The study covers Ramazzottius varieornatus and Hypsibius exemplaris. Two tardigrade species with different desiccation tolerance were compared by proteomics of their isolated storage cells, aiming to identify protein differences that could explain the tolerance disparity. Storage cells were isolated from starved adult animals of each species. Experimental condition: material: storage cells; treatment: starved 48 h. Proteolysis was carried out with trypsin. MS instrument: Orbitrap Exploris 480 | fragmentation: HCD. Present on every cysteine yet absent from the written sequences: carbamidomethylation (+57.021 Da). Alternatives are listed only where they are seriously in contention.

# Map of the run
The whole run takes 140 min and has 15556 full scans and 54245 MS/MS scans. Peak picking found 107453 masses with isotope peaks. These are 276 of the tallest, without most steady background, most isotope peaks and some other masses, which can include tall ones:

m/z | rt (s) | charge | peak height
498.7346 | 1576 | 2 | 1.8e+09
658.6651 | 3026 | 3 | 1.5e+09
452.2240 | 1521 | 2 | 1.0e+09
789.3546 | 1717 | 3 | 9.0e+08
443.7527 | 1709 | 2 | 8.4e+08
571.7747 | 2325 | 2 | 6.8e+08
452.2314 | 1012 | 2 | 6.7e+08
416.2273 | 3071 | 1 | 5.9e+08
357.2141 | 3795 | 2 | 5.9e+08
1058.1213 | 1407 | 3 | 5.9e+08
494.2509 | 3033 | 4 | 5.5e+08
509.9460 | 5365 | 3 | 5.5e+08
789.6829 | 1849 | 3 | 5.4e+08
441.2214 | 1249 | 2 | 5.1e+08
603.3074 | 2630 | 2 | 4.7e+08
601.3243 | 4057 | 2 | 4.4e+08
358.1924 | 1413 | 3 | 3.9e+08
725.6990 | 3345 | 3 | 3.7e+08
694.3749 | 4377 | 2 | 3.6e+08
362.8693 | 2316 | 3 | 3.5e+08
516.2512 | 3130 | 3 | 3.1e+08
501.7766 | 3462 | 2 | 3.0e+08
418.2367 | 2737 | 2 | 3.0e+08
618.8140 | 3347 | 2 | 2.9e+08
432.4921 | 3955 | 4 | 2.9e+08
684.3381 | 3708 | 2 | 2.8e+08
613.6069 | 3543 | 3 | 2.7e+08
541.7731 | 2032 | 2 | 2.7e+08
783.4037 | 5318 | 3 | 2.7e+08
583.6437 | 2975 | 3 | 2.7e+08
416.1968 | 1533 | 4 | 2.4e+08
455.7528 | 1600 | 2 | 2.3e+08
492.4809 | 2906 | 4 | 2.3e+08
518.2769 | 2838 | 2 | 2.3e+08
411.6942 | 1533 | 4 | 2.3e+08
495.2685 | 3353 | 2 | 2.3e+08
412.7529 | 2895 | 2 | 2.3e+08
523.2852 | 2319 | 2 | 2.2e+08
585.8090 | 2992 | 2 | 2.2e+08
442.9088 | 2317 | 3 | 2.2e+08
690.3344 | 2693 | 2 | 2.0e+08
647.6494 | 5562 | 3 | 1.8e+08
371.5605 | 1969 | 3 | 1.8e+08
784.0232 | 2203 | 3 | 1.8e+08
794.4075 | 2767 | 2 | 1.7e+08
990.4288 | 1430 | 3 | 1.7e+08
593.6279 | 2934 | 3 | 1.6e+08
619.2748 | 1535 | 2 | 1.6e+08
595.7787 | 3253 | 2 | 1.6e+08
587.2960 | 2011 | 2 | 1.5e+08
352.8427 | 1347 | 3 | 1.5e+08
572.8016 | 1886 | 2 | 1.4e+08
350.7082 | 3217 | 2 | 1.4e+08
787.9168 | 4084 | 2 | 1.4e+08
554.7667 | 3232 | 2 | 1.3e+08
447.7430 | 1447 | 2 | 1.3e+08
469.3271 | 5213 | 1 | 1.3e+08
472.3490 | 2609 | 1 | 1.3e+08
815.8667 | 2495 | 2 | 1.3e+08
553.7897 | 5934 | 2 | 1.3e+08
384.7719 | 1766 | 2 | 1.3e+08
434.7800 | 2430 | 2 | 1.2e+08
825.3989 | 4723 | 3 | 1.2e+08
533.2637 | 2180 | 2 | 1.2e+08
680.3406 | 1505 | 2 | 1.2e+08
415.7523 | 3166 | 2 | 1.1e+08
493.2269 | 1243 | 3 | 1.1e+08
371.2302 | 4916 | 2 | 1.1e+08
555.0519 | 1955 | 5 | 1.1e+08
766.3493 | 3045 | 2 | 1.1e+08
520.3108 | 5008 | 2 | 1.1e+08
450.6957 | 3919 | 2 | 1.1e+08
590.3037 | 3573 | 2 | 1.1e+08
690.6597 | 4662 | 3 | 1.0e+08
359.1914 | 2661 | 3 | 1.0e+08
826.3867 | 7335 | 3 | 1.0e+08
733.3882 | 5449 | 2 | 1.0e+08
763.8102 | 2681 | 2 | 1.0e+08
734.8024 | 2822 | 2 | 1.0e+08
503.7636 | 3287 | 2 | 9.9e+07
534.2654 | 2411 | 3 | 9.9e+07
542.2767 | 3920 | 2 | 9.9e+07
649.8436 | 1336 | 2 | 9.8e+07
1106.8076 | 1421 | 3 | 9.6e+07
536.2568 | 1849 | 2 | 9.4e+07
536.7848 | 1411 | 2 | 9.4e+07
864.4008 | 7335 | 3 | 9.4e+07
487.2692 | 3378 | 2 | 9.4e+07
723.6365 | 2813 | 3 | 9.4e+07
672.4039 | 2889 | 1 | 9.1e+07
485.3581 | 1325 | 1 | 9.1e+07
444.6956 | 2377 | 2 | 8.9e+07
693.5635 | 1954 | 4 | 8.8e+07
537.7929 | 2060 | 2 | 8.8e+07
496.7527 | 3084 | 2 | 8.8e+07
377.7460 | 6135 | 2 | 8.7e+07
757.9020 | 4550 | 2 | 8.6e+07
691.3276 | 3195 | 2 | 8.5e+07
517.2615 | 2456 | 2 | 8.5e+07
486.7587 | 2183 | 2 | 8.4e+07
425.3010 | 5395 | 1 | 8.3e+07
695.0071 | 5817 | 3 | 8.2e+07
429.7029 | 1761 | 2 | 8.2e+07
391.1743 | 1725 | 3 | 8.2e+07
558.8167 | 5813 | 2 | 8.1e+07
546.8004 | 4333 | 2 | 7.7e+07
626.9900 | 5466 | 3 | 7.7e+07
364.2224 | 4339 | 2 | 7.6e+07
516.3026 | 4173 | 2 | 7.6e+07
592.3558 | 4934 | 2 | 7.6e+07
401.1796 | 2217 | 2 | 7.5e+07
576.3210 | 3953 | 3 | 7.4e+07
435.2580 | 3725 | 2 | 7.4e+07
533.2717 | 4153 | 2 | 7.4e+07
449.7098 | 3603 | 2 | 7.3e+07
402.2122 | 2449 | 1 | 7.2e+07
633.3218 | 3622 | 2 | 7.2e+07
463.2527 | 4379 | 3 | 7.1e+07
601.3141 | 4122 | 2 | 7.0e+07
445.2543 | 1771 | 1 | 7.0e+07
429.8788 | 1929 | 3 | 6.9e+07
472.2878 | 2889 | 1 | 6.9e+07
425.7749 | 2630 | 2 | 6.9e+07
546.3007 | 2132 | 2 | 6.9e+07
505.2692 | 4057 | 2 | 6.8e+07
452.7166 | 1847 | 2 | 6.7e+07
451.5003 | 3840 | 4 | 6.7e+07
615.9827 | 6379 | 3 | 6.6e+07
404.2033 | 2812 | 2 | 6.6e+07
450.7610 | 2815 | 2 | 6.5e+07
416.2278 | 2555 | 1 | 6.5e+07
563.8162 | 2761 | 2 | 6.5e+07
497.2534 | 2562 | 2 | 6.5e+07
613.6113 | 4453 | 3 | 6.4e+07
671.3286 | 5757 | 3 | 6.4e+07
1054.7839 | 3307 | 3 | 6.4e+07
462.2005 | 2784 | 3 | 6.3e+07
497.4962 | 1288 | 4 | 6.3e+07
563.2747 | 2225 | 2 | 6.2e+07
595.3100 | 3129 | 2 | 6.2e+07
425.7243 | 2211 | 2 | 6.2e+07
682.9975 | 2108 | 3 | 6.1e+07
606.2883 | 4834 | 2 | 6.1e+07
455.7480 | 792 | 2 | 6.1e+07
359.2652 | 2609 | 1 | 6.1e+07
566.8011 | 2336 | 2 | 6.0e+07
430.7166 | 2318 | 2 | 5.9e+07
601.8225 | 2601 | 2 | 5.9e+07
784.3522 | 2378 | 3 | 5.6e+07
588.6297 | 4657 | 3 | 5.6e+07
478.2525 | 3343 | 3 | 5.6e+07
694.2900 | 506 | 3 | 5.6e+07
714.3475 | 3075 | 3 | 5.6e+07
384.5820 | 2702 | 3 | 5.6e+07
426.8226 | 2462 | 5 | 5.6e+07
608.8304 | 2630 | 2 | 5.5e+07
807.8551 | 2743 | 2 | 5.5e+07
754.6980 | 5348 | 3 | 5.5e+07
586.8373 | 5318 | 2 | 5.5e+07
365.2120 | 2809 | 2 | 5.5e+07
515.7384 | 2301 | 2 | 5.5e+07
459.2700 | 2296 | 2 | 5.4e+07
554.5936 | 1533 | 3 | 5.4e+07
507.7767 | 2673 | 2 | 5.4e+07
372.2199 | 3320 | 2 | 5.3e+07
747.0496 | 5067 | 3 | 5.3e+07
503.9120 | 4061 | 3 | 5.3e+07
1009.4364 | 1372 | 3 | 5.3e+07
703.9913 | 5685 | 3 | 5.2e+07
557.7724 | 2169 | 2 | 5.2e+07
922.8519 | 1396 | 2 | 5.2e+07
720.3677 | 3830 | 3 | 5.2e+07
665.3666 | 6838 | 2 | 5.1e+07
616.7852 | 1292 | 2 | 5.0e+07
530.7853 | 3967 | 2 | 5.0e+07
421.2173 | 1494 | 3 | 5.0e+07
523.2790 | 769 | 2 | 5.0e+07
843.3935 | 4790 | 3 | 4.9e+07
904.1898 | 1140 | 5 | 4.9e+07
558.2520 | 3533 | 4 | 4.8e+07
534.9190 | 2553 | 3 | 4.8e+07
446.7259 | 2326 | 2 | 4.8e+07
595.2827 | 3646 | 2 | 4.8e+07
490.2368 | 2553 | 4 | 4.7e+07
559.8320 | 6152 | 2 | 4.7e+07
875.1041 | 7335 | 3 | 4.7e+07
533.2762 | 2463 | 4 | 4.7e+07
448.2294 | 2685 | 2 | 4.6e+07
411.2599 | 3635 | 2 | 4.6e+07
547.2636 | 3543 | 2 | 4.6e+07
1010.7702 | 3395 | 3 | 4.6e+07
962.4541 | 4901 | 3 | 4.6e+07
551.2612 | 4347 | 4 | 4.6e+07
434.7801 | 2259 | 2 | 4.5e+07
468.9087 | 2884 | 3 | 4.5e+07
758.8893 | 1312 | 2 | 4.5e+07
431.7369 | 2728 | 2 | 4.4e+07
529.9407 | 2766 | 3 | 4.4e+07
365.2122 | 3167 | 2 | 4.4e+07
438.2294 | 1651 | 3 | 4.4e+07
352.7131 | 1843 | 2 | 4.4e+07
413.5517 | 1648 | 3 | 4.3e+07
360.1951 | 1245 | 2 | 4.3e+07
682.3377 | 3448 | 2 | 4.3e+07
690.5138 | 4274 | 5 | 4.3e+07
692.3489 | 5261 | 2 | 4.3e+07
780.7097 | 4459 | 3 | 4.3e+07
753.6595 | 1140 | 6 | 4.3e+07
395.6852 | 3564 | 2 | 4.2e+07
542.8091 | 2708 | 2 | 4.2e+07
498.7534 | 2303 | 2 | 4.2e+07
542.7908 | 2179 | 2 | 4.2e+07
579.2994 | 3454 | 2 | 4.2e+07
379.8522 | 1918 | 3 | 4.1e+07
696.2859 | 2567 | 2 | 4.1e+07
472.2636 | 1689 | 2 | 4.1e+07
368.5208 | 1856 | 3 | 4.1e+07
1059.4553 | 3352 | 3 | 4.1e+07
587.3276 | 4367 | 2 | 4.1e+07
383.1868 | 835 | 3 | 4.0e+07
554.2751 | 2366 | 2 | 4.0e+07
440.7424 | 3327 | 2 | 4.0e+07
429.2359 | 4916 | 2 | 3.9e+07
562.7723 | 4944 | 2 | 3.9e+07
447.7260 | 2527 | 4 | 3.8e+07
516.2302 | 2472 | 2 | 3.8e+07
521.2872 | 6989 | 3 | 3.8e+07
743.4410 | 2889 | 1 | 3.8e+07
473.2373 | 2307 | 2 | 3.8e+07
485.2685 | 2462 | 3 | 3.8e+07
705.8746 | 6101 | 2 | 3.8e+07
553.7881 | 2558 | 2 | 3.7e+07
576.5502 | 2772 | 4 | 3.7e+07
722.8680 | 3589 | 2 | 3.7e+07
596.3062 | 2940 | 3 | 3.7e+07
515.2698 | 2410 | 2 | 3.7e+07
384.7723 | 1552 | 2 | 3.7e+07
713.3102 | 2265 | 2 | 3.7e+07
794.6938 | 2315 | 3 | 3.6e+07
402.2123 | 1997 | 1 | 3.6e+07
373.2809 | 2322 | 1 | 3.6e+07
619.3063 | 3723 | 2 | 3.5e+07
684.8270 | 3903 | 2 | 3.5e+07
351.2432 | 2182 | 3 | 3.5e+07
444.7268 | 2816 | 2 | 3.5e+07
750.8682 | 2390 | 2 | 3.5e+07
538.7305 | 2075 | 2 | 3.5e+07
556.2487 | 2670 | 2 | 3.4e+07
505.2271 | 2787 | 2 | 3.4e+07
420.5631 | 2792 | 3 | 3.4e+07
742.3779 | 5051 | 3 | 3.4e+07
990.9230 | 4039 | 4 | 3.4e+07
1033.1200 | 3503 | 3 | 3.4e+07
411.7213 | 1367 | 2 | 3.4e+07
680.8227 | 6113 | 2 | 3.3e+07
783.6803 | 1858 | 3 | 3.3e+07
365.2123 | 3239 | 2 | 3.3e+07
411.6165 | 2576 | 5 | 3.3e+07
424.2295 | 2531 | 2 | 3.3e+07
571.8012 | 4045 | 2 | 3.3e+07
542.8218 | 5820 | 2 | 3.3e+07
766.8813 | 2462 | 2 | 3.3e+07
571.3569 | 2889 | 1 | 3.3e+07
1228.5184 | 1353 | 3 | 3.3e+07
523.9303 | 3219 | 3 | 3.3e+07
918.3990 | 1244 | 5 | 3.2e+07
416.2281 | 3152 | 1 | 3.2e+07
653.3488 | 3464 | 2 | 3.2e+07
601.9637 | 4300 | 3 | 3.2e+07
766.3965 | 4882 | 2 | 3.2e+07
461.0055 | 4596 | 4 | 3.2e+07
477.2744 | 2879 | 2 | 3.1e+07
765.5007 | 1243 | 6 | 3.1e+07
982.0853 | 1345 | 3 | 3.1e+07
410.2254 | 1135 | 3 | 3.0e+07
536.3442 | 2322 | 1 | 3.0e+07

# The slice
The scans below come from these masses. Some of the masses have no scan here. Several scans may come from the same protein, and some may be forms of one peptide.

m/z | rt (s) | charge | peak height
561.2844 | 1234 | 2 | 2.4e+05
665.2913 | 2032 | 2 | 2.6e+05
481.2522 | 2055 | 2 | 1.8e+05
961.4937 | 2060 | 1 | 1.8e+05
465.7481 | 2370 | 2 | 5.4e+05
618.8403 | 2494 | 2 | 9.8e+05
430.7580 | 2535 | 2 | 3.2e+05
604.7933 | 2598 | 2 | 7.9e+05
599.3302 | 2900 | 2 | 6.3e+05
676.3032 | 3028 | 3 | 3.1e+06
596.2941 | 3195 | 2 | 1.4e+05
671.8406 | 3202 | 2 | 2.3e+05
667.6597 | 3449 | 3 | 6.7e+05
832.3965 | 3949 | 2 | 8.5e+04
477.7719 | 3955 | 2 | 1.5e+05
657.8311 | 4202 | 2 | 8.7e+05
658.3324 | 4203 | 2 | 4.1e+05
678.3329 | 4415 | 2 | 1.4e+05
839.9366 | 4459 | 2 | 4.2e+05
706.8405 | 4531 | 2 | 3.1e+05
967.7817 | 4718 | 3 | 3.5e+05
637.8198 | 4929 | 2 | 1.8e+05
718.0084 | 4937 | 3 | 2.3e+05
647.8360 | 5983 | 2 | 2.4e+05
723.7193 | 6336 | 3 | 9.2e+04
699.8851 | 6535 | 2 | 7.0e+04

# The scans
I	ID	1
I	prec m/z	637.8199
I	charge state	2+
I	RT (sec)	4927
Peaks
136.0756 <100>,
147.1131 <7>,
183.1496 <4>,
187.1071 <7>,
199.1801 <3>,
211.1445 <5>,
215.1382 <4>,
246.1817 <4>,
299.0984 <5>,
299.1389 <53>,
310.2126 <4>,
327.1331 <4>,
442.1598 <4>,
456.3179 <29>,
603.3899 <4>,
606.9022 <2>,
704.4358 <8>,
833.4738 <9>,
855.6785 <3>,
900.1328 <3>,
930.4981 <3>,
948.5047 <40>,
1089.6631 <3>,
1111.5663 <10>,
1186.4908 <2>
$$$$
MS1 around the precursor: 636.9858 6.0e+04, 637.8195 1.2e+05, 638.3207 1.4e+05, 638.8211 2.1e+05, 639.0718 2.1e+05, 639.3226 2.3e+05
Assignments: y1 +K 147.1131 | y2 +V 246.1817 | y4 +PL 456.3179 | y5 +F 603.3899 | y6 +T 704.4358 | y7 +E 833.4738 | y8 +D 948.5047 | y9 +Y 1111.5663 | b2 +YY 327.1331 | b3 +D 442.1598 | y8-H2O 930.4981 | a2 299.1389 | PL-CO internal 183.1496 | PL internal 211.1445 | PLV internal 310.2126 | immonium Y 136.0756
Rank 1: YYDETFPLVK (0.99)

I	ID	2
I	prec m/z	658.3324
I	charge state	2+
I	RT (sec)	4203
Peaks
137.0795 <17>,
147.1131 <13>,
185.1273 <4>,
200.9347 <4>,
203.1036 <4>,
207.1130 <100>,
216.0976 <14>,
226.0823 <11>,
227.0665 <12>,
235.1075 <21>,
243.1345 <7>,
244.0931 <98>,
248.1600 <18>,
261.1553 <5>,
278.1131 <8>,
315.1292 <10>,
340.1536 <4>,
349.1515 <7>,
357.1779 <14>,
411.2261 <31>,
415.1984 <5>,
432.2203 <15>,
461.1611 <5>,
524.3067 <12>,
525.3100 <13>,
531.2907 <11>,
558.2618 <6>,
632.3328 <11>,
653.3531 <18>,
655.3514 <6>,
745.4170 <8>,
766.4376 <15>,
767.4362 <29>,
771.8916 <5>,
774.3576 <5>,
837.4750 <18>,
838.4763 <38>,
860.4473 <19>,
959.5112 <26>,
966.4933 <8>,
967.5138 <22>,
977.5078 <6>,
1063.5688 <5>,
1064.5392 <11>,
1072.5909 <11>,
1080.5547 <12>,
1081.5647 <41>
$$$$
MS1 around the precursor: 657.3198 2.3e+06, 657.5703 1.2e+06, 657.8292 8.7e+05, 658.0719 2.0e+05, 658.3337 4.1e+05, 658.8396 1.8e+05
Assignments: y1 +K 147.1131 | y2 +T 248.1600 | y3 +Y 411.2261 | y4 +I 524.3067 | y5 +E 653.3531 | y6 +L 766.4376 | y7 +A 837.4750 | y9 +NE 1080.5547 | b2 +AY 235.1075 | b3 +N 349.1515 | b4-NH3 461.1611 | a2 207.1130 | NEA internal 315.1292 | y4 isotope 525.3100 | y6 isotope 767.4362 | y7 isotope 838.4763 | y9 isotope 1081.5647
Rank 1: AYNEALEIYTK isolated at M+1 (0.99)

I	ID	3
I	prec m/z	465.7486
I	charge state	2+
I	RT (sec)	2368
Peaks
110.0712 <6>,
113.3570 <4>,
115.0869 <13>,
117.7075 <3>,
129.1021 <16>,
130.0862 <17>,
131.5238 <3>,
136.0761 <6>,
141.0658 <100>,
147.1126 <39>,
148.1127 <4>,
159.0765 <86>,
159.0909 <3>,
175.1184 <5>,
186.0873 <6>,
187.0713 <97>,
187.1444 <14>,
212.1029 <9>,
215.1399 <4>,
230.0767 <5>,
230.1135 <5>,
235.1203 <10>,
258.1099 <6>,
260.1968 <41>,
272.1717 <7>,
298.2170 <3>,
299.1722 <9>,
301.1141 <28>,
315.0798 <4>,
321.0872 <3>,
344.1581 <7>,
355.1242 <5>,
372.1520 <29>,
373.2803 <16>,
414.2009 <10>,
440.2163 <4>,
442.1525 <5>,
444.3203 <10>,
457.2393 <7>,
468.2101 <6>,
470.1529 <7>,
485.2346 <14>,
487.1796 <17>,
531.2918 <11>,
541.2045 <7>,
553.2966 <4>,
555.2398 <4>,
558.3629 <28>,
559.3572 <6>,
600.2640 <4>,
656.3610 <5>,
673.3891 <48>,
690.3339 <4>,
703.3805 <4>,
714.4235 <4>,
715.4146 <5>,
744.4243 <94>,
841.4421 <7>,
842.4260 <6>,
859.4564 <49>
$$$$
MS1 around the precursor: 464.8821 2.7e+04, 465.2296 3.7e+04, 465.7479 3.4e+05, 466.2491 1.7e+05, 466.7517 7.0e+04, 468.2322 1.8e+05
Assignments: y1 +K 147.1126 | y2 +L 260.1968 | y3 +I 373.2803 | y4 +A 444.3203 | y5 +N 558.3629 | y6 +D 673.3891 | y7 +A 744.4243 | y8 +D 859.4564 | b2 +AD 187.0713 | b3 +A 258.1099 | b5 +DN 487.1796 | y1-H2O 129.1021 | y1-NH3 130.0862 | y6-NH3 656.3610 | y8-H2O 841.4421 | y8-NH3 842.4260 | b4-H2O 355.1242 | b5-NH3 470.1529 | a2 159.0765 | a3 230.1135 | p-NH3++ 457.2393 | NA internal 186.0873 | DN internal 230.0767 | NAI internal 299.1722 | ADN internal 301.1141 | ADNA internal 372.1520 | DNAI internal 414.2009
Rank 1: ADADNAILK (0.99)

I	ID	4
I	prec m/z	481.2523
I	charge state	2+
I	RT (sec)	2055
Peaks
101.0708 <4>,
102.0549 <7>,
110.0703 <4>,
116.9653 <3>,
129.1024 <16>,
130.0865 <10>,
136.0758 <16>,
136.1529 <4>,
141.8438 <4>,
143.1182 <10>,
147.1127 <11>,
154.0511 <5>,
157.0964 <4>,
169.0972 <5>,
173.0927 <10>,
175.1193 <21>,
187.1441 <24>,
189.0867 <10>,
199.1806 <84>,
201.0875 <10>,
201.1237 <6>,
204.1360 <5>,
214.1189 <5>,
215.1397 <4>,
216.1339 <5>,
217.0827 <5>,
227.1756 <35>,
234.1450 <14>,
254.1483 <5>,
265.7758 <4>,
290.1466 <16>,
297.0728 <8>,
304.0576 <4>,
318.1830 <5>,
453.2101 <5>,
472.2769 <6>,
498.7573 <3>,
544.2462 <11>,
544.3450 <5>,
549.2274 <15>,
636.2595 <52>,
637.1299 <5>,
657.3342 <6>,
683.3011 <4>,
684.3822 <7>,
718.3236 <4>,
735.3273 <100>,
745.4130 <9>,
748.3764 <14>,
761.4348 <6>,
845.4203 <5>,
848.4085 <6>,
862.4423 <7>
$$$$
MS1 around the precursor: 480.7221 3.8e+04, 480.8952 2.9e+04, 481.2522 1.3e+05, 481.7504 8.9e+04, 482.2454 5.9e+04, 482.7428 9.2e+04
Assignments: y1 +R 175.1193 | y2 +D 290.1466 | y5 +GSD 549.2274 | y6 +S 636.2595 | y7 +V 735.3273 | y8 +I 848.4085 | b2 +LI 227.1756 | a2 199.1806
Rank 1: LIVSGSDDR (0.95)
Looks chimeric with: RQSDGLTTEYDR/3 at m/z 480.90, with y3 453.2101 | b5 544.2462 | b6 657.3342 | y5 683.3011

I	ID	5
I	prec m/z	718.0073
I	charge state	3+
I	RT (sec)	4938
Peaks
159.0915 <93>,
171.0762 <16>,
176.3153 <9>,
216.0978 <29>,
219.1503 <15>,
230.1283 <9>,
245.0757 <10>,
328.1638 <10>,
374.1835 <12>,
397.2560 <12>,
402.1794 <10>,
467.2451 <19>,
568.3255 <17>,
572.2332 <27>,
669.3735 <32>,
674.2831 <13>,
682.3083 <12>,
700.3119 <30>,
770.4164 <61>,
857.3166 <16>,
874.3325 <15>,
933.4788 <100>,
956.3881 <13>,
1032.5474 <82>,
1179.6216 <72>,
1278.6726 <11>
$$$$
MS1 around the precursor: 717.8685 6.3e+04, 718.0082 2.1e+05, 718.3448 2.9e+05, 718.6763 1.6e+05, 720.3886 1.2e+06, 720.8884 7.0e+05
Assignments: y3 +HIK 397.2560 | y5 +GN 568.3255 | y6 +T 669.3735 | y7 +T 770.4164 | y8 +Y 933.4788 | y8++ 467.2451 | y9 +V 1032.5474 | y10 +F 1179.6216 | y11 +V 1278.6726 | b3 +SGA 216.0978 | b4 +W 402.1794 | b8 874.3325 | b8-NH3 857.3166 | b9-NH3 956.3881 | a4 374.1835 | DE internal 245.0757 | NNV internal 328.1638 | immonium W 159.0915
Rank 1: SGAWDENNVFVYTTGNHIK (0.99)

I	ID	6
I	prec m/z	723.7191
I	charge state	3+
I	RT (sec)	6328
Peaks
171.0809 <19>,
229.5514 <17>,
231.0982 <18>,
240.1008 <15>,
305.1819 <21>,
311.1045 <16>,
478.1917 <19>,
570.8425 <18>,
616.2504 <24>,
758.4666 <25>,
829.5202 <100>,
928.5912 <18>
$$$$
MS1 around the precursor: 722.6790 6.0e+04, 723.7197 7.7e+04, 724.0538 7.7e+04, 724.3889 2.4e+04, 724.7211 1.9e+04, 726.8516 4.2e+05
Assignments: y3 +SAK 305.1819 | y7 758.4666 | y8 +A 829.5202 | y9 +V 928.5912 | b2 +TE 231.0982 | b5 +EQQ 616.2504 | y11-NH3++ 570.8425
Rank 1: TEEQQPLGEQTVAQVLLSAK (0.90)

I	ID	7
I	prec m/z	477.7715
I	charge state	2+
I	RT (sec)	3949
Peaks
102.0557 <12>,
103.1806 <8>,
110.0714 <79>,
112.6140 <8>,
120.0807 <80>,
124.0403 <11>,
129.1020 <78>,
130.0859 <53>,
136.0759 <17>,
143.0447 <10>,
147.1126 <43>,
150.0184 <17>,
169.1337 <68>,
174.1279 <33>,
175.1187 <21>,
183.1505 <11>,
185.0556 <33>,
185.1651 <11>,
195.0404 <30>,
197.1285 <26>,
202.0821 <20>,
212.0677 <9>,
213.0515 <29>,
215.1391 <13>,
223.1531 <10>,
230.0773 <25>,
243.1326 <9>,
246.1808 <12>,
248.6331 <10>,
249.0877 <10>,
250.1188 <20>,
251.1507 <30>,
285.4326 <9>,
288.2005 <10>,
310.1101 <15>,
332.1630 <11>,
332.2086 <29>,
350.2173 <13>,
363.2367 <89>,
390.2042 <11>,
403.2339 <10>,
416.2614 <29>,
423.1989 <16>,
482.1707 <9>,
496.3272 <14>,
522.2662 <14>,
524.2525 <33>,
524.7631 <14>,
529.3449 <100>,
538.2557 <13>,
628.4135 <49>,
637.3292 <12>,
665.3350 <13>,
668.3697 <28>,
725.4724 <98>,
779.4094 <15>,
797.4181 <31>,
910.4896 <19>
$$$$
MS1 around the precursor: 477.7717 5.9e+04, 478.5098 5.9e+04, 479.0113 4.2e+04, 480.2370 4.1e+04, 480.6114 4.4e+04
Assignments: y1 +R 175.1187 | y2 +L 288.2005 | y3 +Q 416.2614 | y4 +L 529.3449 | y5 +V 628.4135 | y6 +P 725.4724 | y6++ 363.2367 | b2 +DN 230.0773 | b2-H2O 212.0677 | b2-NH3 213.0515 | a2 202.0821
Rank 1: DNPVLQLR (0.99)

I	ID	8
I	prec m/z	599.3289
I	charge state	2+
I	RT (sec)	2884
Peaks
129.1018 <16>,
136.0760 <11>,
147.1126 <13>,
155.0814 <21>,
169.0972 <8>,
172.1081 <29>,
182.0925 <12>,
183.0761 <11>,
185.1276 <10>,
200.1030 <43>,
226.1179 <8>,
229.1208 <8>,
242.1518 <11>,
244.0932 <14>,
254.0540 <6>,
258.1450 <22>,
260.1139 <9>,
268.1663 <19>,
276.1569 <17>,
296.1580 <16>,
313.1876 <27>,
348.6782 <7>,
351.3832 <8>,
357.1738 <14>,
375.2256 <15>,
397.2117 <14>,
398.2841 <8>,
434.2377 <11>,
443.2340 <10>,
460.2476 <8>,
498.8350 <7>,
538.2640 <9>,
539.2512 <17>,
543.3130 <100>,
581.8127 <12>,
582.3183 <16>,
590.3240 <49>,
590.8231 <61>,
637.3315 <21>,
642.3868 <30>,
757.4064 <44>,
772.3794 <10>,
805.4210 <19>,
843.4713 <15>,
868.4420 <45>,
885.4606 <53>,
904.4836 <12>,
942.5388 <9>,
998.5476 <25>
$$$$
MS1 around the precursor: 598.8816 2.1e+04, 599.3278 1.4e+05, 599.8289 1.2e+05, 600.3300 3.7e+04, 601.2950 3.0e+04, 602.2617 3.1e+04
Assignments: y1 +K 147.1126 | y2 +E 276.1569 | y3 +V 375.2256 | y5 +PA 543.3130 | y6 +V 642.3868 | y7 +D 757.4064 | y8 +Q 885.4606 | y8++ 443.2340 | y9 +I 998.5476 | b2 +QA 200.1030 | b3 +I 313.1876 | y1-H2O 129.1018 | y2-H2O 258.1450 | y8-NH3 868.4420 | y8-H2O++ 434.2377 | b2-H2O 182.0925 | b2-NH3 183.0761 | b3-NH3 296.1580 | b5-H2O 538.2640 | b5-NH3 539.2512 | b6-H2O 637.3315 | b8-H2O 805.4210 | b9-H2O 904.4836 | a2 172.1081 | p-H2O++ 590.3240 | p-NH3++ 590.8231 | PA internal 169.0972 | AI internal 185.1276 | IQ internal 242.1518 | QD internal 244.0932 | VPA internal 268.1663 | IQD internal 357.1738
Rank 1: QAIQDVPAVEK (0.99)

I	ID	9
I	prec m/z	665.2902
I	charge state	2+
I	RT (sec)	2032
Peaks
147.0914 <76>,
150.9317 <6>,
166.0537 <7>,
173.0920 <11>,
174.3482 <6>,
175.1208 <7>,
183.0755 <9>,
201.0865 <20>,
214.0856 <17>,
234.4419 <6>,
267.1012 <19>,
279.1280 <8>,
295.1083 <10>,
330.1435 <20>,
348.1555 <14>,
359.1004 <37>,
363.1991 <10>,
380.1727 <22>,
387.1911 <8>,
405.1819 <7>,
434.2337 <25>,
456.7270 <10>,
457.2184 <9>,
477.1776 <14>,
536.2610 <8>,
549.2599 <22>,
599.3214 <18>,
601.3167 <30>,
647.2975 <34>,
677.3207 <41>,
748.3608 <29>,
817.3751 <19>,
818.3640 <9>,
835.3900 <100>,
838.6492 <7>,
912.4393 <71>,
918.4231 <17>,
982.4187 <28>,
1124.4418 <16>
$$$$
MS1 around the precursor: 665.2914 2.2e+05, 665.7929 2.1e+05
Assignments: y1 +R 175.1208 | y3 +ST 363.1991 | y4 +A 434.2337 | y5 +D 549.2599 | y6 +Q 677.3207 | y7 +A 748.3608 | y8 +S 835.3900 | y9 +M[Oxidation] 982.4187 | b2 +EA 201.0865 | b3 +F 348.1555 | y8-H2O 817.3751 | y8-NH3 818.3640 | y9-CH4SO 918.4231 | b2-H2O 183.0755 | b3-H2O 330.1435 | b4-H2O 477.1776 | a2 173.0920 | FM[Oxidation] internal 295.1083
Rank 1: EAFM[Oxidation]SAQDASTR (0.99)

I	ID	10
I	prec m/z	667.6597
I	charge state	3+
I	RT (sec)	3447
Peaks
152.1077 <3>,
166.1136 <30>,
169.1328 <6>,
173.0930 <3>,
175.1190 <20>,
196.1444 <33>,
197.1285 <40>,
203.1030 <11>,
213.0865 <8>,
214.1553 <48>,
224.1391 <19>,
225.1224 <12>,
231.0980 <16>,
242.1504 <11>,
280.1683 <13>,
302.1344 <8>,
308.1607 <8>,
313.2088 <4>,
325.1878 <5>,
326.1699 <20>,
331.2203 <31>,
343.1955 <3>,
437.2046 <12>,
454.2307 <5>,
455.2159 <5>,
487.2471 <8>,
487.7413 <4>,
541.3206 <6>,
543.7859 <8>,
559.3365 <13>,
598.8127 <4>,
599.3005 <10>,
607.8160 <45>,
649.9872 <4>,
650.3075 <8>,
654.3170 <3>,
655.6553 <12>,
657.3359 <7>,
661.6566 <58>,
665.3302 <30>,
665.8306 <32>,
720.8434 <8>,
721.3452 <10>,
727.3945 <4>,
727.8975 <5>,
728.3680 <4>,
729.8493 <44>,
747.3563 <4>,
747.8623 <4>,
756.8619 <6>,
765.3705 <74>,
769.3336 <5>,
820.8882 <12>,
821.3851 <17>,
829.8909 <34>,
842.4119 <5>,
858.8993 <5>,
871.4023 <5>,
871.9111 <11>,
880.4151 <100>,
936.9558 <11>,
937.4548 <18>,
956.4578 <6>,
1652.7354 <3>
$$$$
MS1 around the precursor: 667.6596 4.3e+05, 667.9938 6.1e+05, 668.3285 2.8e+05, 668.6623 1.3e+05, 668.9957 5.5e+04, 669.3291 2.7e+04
Assignments: y1 +R 175.1190 | y2 +R 331.2203 | y2++ 166.1136 | y4 +LD 559.3365 | y4++ 280.1683 | y8++ 487.2471 | y9++ +L 543.7859 | y10++ +Q 607.8160 | y11++ +D 665.3302 | y12++ +E 729.8493 | y13++ +A 765.3705 | y14++ +E 829.8909 | y15++ +T 880.4151 | y16++ +L 936.9558 | b2 +QL 242.1504 | b3 +T 343.1955 | y2-H2O 313.2088 | y4-H2O 541.3206 | y5-NH3 657.3359 | y6-NH3 728.3680 | y7-NH3 842.4119 | y8-NH3 956.4578 | y10-H2O++ 598.8127 | y10-NH3++ 599.3005 | y12-H2O++ 720.8434 | y13-NH3++ 756.8619 | y14-H2O++ 820.8882 | y14-NH3++ 821.3851 | y15-H2O++ 871.4023 | b2-H2O 224.1391 | b2-NH3 225.1224 | b3-H2O 325.1878 | b3-NH3 326.1699 | b4-H2O 454.2307 | b4-NH3 455.2159 | b7-H2O 769.3336 | b15-H2O 1652.7354 | a2 214.1553 | p-H2O+++ 661.6566 | TE-CO internal 203.1030 | TE-H2O internal 213.0865 | TE internal 231.0980 | TEA internal 302.1344 | y11++ isotope 665.8306 | y12-H2O++ isotope 721.3452 | y16++ isotope 937.4548
Rank 1: QLTEAEDQLNNADLDRR (0.99)

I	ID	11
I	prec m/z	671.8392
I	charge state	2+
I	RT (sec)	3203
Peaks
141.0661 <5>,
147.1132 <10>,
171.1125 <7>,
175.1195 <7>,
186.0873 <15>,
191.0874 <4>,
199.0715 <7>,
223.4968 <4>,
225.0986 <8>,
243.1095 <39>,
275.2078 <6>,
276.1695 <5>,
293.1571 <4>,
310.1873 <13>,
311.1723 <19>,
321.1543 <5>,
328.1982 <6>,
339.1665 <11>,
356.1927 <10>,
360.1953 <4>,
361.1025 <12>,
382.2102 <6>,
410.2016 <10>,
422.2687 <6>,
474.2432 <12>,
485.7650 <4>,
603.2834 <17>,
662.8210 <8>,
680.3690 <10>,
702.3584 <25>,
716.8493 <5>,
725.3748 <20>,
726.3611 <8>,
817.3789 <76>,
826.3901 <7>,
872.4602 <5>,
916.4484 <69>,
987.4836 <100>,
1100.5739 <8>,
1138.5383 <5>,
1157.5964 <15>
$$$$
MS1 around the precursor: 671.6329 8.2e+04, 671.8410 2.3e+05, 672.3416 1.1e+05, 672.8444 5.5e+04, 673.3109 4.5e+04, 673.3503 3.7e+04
Assignments: y1 +R 175.1195 | y3 +AN 360.1953 | y4 +N 474.2432 | y5 +E 603.2834 | y6 +V 702.3584 | y7 +D 817.3789 | y8 +V 916.4484 | y9 +A 987.4836 | y10 +L 1100.5739 | y11 +G 1157.5964 | b2 +AN 186.0873 | b3 +G 243.1095 | b4 +L 356.1927 | b3-H2O 225.0986 | b4-NH3 339.1665 | b5-NH3 410.2016 | a4 328.1982 | GL internal 171.1125
Rank 1: ANGLAVDVENANR (0.99)

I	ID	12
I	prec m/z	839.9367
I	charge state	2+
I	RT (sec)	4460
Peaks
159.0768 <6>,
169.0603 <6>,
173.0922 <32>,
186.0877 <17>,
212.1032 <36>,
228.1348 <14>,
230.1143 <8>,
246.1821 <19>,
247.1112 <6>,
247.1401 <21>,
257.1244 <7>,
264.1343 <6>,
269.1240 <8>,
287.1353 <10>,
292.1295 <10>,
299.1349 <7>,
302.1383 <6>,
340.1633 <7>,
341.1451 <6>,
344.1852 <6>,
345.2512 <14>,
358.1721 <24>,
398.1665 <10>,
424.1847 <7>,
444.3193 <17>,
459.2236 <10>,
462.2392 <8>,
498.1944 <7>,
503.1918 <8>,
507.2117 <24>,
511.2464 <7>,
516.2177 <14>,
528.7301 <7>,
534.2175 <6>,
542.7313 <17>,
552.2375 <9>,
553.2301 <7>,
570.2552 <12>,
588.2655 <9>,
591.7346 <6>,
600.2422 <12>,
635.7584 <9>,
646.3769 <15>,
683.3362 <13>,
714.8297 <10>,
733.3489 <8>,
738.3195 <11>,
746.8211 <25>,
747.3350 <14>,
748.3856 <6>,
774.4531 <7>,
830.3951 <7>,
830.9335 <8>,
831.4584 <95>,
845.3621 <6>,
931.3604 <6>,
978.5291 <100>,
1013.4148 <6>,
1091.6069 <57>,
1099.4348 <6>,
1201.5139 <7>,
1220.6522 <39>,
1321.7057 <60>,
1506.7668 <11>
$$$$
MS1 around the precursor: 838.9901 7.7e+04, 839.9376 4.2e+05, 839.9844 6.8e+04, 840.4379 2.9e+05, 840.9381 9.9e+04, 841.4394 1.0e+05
Assignments: y2 +VK 246.1821 | y3 +V 345.2512 | y4 +V 444.3193 | y6 +SD 646.3769 | y8 +GQ 831.4584 | y9 +F 978.5291 | y10 +L 1091.6069 | y11 +E 1220.6522 | y12 +T 1321.7057 | y14 +GQ 1506.7668 | b2 +TA 173.0922 | b3 +G 230.1143 | b4 +Q 358.1721 | b5 +T 459.2236 | b6 +E 588.2655 | b3-H2O 212.1032 | b4-H2O 340.1633 | b4-NH3 341.1451 | b6-H2O 570.2552 | b7-H2O 683.3362 | p-H2O++ 830.9335 | GQ internal 186.0877 | AGQ internal 257.1244 | GQT-H2O internal 269.1240 | GQT internal 287.1353 | SDV internal 302.1383 | TEL internal 344.1852
Rank 1: TAGQTELFGQSDVVVK (0.99)

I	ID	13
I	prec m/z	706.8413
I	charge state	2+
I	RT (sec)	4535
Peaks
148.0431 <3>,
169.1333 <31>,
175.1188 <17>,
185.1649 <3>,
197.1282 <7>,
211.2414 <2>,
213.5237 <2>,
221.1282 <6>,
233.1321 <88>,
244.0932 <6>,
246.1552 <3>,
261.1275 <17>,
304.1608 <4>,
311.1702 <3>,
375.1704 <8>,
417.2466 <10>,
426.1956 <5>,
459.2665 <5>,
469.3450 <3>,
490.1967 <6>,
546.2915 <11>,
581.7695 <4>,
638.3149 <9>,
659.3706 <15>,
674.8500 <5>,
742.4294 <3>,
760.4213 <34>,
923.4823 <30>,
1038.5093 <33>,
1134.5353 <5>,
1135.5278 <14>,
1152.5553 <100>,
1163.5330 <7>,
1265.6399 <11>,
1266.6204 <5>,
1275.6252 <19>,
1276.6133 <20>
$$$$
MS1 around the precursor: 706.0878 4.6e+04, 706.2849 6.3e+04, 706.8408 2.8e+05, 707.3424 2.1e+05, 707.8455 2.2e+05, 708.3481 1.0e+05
Assignments: y1 +R 175.1188 | y2 +E 304.1608 | y3 +L 417.2466 | y4 +E 546.2915 | y5 +L 659.3706 | y6 +T 760.4213 | y7 +Y 923.4823 | y8 +D 1038.5093 | y9 +N 1152.5553 | y10 +I 1265.6399 | b2 +M[Oxidation]I 261.1275 | b3 +N 375.1704 | b4 +D 490.1967 | y9-H2O 1134.5353 | y9-NH3 1135.5278 | b2-CH4SO 197.1282 | b3-CH4SO 311.1702 | b4-CH4SO 426.1956 | a2 233.1321
Rank 1: M[Oxidation]INDYTLELER (0.99)

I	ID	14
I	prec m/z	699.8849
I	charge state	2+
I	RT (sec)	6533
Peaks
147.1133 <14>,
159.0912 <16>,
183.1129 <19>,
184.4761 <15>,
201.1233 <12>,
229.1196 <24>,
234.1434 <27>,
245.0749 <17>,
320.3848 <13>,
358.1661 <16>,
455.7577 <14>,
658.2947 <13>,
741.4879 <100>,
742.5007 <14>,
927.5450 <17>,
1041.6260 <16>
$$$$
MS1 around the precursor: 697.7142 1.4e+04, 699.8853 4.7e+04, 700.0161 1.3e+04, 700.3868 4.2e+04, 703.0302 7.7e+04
Assignments: y1 +K 147.1133 | y2 +S 234.1434 | y7 741.4879 | y9 +NW 1041.6260 | b2 +LD 229.1196 | b3 +E 358.1661 | b5 +NW 658.2947 | a2 201.1233 | immonium W 159.0912
Rank 1: LDENWPLLAISK (0.90)

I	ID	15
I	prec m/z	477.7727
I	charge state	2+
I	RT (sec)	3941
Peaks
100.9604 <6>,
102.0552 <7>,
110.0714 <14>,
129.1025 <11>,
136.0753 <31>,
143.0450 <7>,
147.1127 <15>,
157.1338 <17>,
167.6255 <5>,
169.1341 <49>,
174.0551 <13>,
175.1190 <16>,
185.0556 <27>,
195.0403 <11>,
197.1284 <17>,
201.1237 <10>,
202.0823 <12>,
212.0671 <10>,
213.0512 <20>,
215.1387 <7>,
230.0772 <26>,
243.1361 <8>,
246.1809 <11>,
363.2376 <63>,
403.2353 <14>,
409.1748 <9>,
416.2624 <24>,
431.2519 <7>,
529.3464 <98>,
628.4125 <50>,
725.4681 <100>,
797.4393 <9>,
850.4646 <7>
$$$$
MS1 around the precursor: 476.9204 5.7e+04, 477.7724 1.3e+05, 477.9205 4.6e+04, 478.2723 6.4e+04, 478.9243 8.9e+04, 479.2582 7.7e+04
Same precursor as scan 7 and at about the same time. Recurring here: that scan's b2, y1, y3, y4, y5, y6 and y6++.
Assignments: y1 +R 175.1190 | y3 +QL 416.2624 | y4 +L 529.3464 | y5 +V 628.4125 | y6 +P 725.4681 | y6++ 363.2376 | b2 +DN 230.0772 | b2-H2O 212.0671 | b2-NH3 213.0512 | b4-NH3 409.1748 | a2 202.0823 | PV-CO internal 169.1341 | PV internal 197.1284
Rank 1: DNPVLQLR (0.99)

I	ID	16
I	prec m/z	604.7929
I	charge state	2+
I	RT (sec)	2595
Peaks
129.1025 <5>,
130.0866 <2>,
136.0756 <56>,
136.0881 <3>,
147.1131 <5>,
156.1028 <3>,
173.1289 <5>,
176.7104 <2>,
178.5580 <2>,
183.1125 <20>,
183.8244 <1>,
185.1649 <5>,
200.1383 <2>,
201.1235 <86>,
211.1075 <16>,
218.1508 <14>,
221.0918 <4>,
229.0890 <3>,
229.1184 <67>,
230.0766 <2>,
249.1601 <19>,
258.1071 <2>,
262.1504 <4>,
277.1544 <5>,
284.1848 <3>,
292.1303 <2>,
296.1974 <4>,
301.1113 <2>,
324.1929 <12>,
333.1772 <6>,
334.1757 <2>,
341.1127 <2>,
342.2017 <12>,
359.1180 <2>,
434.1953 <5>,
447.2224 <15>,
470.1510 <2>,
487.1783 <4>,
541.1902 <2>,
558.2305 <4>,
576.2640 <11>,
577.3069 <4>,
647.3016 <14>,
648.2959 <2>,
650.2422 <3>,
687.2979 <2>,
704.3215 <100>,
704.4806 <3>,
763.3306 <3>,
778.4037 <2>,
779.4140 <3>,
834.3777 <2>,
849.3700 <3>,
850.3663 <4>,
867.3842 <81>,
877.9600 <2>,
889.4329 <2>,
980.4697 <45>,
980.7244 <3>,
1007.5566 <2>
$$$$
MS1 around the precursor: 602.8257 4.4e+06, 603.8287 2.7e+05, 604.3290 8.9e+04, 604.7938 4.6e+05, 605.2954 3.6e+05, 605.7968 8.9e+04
Assignments: y1 +K 147.1131 | y2 +A 218.1508 | y3 +D 333.1772 | y4 +N 447.2224 | y5 +E 576.2640 | y6 +A 647.3016 | y7 +G 704.3215 | y8 +Y 867.3842 | y8++ 434.1953 | y9 +L 980.4697 | b2 +EV 229.1184 | b3 +L 342.2017 | y1-H2O 129.1025 | y1-NH3 130.0866 | y2-H2O 200.1383 | y7-NH3 687.2979 | y8-H2O 849.3700 | y8-NH3 850.3663 | b2-H2O 211.1075 | b3-H2O 324.1929 | a2 201.1235 | YG internal 221.0918 | ND internal 230.0766 | LY-CO internal 249.1601 | GAE internal 258.1071 | LY internal 277.1544 | YGA internal 292.1303 | LYG internal 334.1757 | END internal 359.1180 | immonium Y 136.0756
Rank 1: EVLYGAENDAK (0.99)

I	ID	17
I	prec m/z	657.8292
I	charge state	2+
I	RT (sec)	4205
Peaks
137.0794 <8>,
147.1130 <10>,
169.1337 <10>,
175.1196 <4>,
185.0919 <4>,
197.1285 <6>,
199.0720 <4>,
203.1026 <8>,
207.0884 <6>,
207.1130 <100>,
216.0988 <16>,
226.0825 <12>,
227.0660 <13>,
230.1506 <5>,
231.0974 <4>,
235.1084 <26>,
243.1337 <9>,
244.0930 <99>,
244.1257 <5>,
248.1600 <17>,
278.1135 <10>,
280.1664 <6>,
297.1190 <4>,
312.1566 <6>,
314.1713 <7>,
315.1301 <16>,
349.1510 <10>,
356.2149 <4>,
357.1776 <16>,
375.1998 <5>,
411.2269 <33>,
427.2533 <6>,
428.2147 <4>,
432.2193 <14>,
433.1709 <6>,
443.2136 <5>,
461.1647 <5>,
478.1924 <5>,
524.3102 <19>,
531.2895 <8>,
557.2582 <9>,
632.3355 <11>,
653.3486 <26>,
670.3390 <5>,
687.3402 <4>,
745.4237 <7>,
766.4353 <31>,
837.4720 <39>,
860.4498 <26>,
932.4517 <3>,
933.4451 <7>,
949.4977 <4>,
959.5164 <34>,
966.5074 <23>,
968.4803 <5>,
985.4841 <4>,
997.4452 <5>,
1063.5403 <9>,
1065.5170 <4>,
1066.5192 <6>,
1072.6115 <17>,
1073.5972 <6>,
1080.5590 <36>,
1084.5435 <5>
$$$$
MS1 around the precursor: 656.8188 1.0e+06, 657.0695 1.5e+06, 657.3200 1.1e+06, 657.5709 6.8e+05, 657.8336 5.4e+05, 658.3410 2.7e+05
Assignments: y1 +K 147.1130 | y2 +T 248.1600 | y3 +Y 411.2269 | y4 +I 524.3102 | y5 +E 653.3486 | y6 +L 766.4353 | y7 +A 837.4720 | y8 +E 966.5074 | y9 +N 1080.5590 | b2 +AY 235.1084 | b3 +N 349.1510 | b4 +E 478.1924 | y2-H2O 230.1506 | y8-NH3 949.4977 | y9-NH3 1063.5403 | b4-NH3 461.1647 | a2 207.1130 | NE-CO internal 216.0988 | NE-H2O internal 226.0825 | LE internal 243.1337 | NE internal 244.0930 | YN internal 278.1135 | NEA-H2O internal 297.1190 | EAL internal 314.1713 | NEA internal 315.1301 | ALEI internal 427.2533 | NEAL internal 428.2147 | EALE internal 443.2136
Rank 1: AYNEALEIYTK (0.90)

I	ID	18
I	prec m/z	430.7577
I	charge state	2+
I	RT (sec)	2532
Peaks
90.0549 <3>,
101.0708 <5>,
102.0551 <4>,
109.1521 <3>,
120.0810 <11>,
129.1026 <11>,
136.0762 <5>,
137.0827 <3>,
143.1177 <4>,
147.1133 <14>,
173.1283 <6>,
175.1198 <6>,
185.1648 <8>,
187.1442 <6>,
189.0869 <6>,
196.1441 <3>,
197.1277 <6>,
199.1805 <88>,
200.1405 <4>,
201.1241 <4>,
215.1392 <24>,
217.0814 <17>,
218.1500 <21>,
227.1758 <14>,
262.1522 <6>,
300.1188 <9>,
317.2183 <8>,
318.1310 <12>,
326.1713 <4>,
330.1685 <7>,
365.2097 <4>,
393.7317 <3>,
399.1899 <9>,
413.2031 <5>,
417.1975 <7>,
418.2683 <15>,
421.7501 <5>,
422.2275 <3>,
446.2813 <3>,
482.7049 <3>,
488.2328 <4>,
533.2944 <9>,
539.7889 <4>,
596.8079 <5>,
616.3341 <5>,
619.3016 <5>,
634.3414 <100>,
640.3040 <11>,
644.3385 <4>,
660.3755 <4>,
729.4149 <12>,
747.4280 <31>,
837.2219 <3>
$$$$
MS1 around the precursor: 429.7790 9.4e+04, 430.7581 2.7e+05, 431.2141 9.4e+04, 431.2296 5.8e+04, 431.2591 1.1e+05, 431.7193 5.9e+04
Assignments: y1 +K 147.1133 | y2 +A 218.1500 | y3 +V 317.2183 | y4 +T 418.2683 | y5 +D 533.2944 | y6 +T 634.3414 | y7 +L 747.4280 | b2 +LL 227.1758 | y1-H2O 129.1026 | y2-H2O 200.1405 | y2-NH3 201.1241 | y6-H2O 616.3341 | y7-H2O 729.4149 | y7-H2O++ 365.2097 | a2 199.1805 | p-H2O++ 421.7501 | LT-CO internal 187.1442 | TD-CO internal 189.0869 | LT-H2O internal 197.1277 | LT internal 215.1392 | TD internal 217.0814 | TDT-H2O internal 300.1188 | TDT internal 318.1310 | LTD internal 330.1685 | TDTV internal 417.1975
Rank 1: LLTDTVAK (0.99)

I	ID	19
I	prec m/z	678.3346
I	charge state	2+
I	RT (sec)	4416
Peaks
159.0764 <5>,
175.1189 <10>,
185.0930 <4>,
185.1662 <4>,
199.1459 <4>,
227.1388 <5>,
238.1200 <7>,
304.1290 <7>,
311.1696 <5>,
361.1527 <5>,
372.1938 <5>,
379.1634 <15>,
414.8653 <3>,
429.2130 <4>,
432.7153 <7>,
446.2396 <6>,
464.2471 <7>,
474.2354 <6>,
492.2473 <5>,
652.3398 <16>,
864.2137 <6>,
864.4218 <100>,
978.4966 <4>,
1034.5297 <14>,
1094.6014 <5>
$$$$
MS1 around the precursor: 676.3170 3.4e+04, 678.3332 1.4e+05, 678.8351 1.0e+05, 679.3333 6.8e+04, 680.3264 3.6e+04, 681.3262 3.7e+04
Assignments: y1 +R 175.1189 | y5 652.3398 | y7 +PD 864.4218 | y7++ 432.7153 | y9 +GL 1034.5297 | b2 +GT 159.0764 | b4 +YG 379.1634 | b5 +L 492.2473 | b3-H2O 304.1290 | b4-H2O 361.1527 | b5-H2O 474.2354
Rank 1: GTYGLPDSNYIR (0.99)

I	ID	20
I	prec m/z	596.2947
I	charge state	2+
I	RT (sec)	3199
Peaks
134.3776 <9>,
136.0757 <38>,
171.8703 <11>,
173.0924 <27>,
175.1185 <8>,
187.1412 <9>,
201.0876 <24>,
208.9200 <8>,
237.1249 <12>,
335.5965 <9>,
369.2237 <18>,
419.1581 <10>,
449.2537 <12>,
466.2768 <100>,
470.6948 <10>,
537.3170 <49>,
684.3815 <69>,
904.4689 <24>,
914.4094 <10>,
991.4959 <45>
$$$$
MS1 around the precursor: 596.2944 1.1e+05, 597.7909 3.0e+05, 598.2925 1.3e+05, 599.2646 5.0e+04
Assignments: y1 +R 175.1185 | y3 +PP 369.2237 | y4 +P 466.2768 | y5 +A 537.3170 | y6 +F 684.3815 | y8 +GY 904.4689 | y9 +S 991.4959 | b2 +AE 201.0876 | y4-NH3 449.2537 | a2 173.0924 | immonium Y 136.0757
Rank 1: AESGYFAPPPR (0.99)

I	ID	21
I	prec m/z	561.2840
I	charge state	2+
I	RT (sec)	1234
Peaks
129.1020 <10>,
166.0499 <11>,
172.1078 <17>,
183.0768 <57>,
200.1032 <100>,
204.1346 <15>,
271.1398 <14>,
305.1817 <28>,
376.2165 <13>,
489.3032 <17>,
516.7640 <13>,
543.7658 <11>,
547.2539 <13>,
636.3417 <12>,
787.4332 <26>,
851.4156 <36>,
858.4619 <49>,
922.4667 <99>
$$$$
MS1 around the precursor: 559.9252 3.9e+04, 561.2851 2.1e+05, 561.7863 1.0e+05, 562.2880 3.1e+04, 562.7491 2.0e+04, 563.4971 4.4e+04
Assignments: y2 +GK 204.1346 | y3 +T 305.1817 | y4 +A 376.2165 | y5 +L 489.3032 | y6 +M[Oxidation] 636.3417 | y9 +ASQ 922.4667 | b2 +AQ 200.1032 | b3 +A 271.1398 | y1-H2O 129.1020 | y8-CH4SO 787.4332 | y10-H2O++ 516.7640 | b2-NH3 183.0768 | a2 172.1078
Rank 1: AQASQM[Oxidation]LATGK (0.99)

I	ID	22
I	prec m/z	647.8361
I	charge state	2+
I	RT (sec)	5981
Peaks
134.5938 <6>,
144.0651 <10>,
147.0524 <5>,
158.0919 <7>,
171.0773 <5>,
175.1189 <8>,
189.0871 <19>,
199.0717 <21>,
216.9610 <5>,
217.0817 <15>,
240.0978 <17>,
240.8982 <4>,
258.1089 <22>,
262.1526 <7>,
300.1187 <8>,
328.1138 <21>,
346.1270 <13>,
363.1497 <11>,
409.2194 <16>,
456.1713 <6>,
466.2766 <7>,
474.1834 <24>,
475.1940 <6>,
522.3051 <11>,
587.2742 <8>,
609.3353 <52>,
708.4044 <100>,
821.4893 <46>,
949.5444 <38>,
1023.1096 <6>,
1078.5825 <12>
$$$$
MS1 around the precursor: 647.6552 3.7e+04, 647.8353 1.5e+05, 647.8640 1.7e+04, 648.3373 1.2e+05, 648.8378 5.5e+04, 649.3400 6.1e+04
Assignments: y1 +R 175.1189 | y2 +S 262.1526 | y3 +F 409.2194 | y4 +I 522.3051 | y5 +S 609.3353 | y6 +V 708.4044 | y7 +I 821.4893 | y8 +Q 949.5444 | y9 +E 1078.5825 | b2 +DT 217.0817 | b3 +E 346.1270 | b4 +Q 474.1834 | b5 +I 587.2742 | y1-NH3 158.0919 | y8-H2O++ 466.2766 | b2-H2O 199.0717 | b3-H2O 328.1138 | b4-H2O 456.1713 | a2 189.0871 | EQ-H2O internal 240.0978 | EQ internal 258.1089
Rank 1: DTEQIVSIFSR (0.99)

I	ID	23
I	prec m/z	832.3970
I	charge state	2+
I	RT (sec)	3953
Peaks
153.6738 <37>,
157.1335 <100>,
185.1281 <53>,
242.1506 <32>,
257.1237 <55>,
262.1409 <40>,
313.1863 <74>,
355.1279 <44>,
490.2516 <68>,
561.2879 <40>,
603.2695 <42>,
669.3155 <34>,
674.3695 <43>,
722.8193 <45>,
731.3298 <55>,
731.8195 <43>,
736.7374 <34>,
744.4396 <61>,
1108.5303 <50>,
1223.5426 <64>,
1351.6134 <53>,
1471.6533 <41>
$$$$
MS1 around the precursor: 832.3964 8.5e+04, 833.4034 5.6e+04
Assignments: y2 +DK 262.1409 | y4 +DI 490.2516 | y5 +A 561.2879 | y6 +L 674.3695 | y10 1108.5303 | y11 +D 1223.5426 | y12 +Q 1351.6134 | b2 +AL 185.1281 | b3 +Q 313.1863 | y11-H2O++ 603.2695 | y13-H2O++ 731.3298 | y13-NH3++ 731.8195 | a2 157.1335 | LQ internal 242.1506 | QQ internal 257.1237
Rank 1: ALQQDTDAM[Oxidation]LADIDK (0.99)

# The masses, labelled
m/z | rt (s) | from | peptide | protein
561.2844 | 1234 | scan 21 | AQASQM[Oxidation]LATGK | Laminin subunit gamma-1 (A0A1D1UH01)
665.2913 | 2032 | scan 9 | EAFM[Oxidation]SAQDASTR | Laminin subunit gamma-1 (A0A1D1UH01)
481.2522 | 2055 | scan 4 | LIVSGSDDR | Coatomer subunit alpha (A0A1D1VT28)
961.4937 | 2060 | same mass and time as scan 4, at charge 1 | LIVSGSDDR | Coatomer subunit alpha (A0A1D1VT28)
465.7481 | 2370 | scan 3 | ADADNAILK | Laminin subunit gamma-1 (A0A1D1UH01)
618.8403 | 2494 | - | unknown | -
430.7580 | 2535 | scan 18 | LLTDTVAK | Laminin subunit gamma-1 (A0A1D1UH01)
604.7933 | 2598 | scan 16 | EVLYGAENDAK | Laminin subunit gamma-1 (A0A1D1UH01)
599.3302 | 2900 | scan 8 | QAIQDVPAVEK | Laminin subunit gamma-1 (A0A1D1UH01)
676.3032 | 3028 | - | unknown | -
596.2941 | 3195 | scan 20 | AESGYFAPPPR | Coatomer subunit alpha (A0A1D1VT28)
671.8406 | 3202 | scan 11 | ANGLAVDVENANR | Laminin subunit gamma-1 (A0A1D1UH01)
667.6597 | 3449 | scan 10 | QLTEAEDQLNNADLDRR | Laminin subunit gamma-1 (A0A1D1UH01)
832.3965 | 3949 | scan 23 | ALQQDTDAM[Oxidation]LADIDK | Laminin subunit gamma-1 (A0A1D1UH01)
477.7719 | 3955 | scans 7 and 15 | DNPVLQLR | Coatomer subunit alpha (A0A1D1VT28)
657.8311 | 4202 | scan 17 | AYNEALEIYTK | Laminin subunit gamma-1 (A0A1D1UH01)
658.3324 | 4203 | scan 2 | AYNEALEIYTK isolated at M+1 | Laminin subunit gamma-1 (A0A1D1UH01)
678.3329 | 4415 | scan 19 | GTYGLPDSNYIR | Laminin subunit gamma-1 (A0A1D1UH01)
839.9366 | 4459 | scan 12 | TAGQTELFGQSDVVVK | Coatomer subunit alpha (A0A1D1VT28)
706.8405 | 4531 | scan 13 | M[Oxidation]INDYTLELER | Laminin subunit gamma-1 (A0A1D1UH01)
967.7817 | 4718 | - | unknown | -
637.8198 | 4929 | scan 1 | YYDETFPLVK | Coatomer subunit zeta (A0A1D1V660)
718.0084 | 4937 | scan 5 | SGAWDENNVFVYTTGNHIK | Coatomer subunit alpha (A0A1D1VT28)
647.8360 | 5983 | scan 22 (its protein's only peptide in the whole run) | DTEQIVSIFSR | Prefoldin subunit 2 (A0A1D1W5U8) (rests on one peptide)
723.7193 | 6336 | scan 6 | TEEQQPLGEQTVAQVLLSAK | Coatomer subunit zeta (A0A1D1V660)
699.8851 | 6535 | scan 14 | LDENWPLLAISK | Coatomer subunit alpha (A0A1D1VT28)

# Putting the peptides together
- Scans 1 and 6: 2 peptides of Coatomer subunit zeta (RvY_07706-1, A0A1D1V660). These scans cover residues 30-39 and 150-169 of its 178 residues.
- Scans 2, 3, 8, 9, 10, 11, 13, 16, 17, 18, 19, 21 and 23: 12 peptides of Laminin subunit gamma-1 (RvY_00479-1, A0A1D1UH01). These scans cover residues 223-234, 1226-1237, 1283-1290, 1329-1339, 1390-1415, 1418-1426, 1457-1467, 1481-1491, 1532-1544, 1612-1628 and 1642-1652 of its 1679 residues.
- Scans 4, 5, 7, 12, 14, 15 and 20: 6 peptides of Coatomer subunit alpha (RvY_13783-1, A0A1D1VT28). These scans cover residues 184-199, 220-228, 352-359, 534-552, 805-816 and 893-903 of its 1215 residues.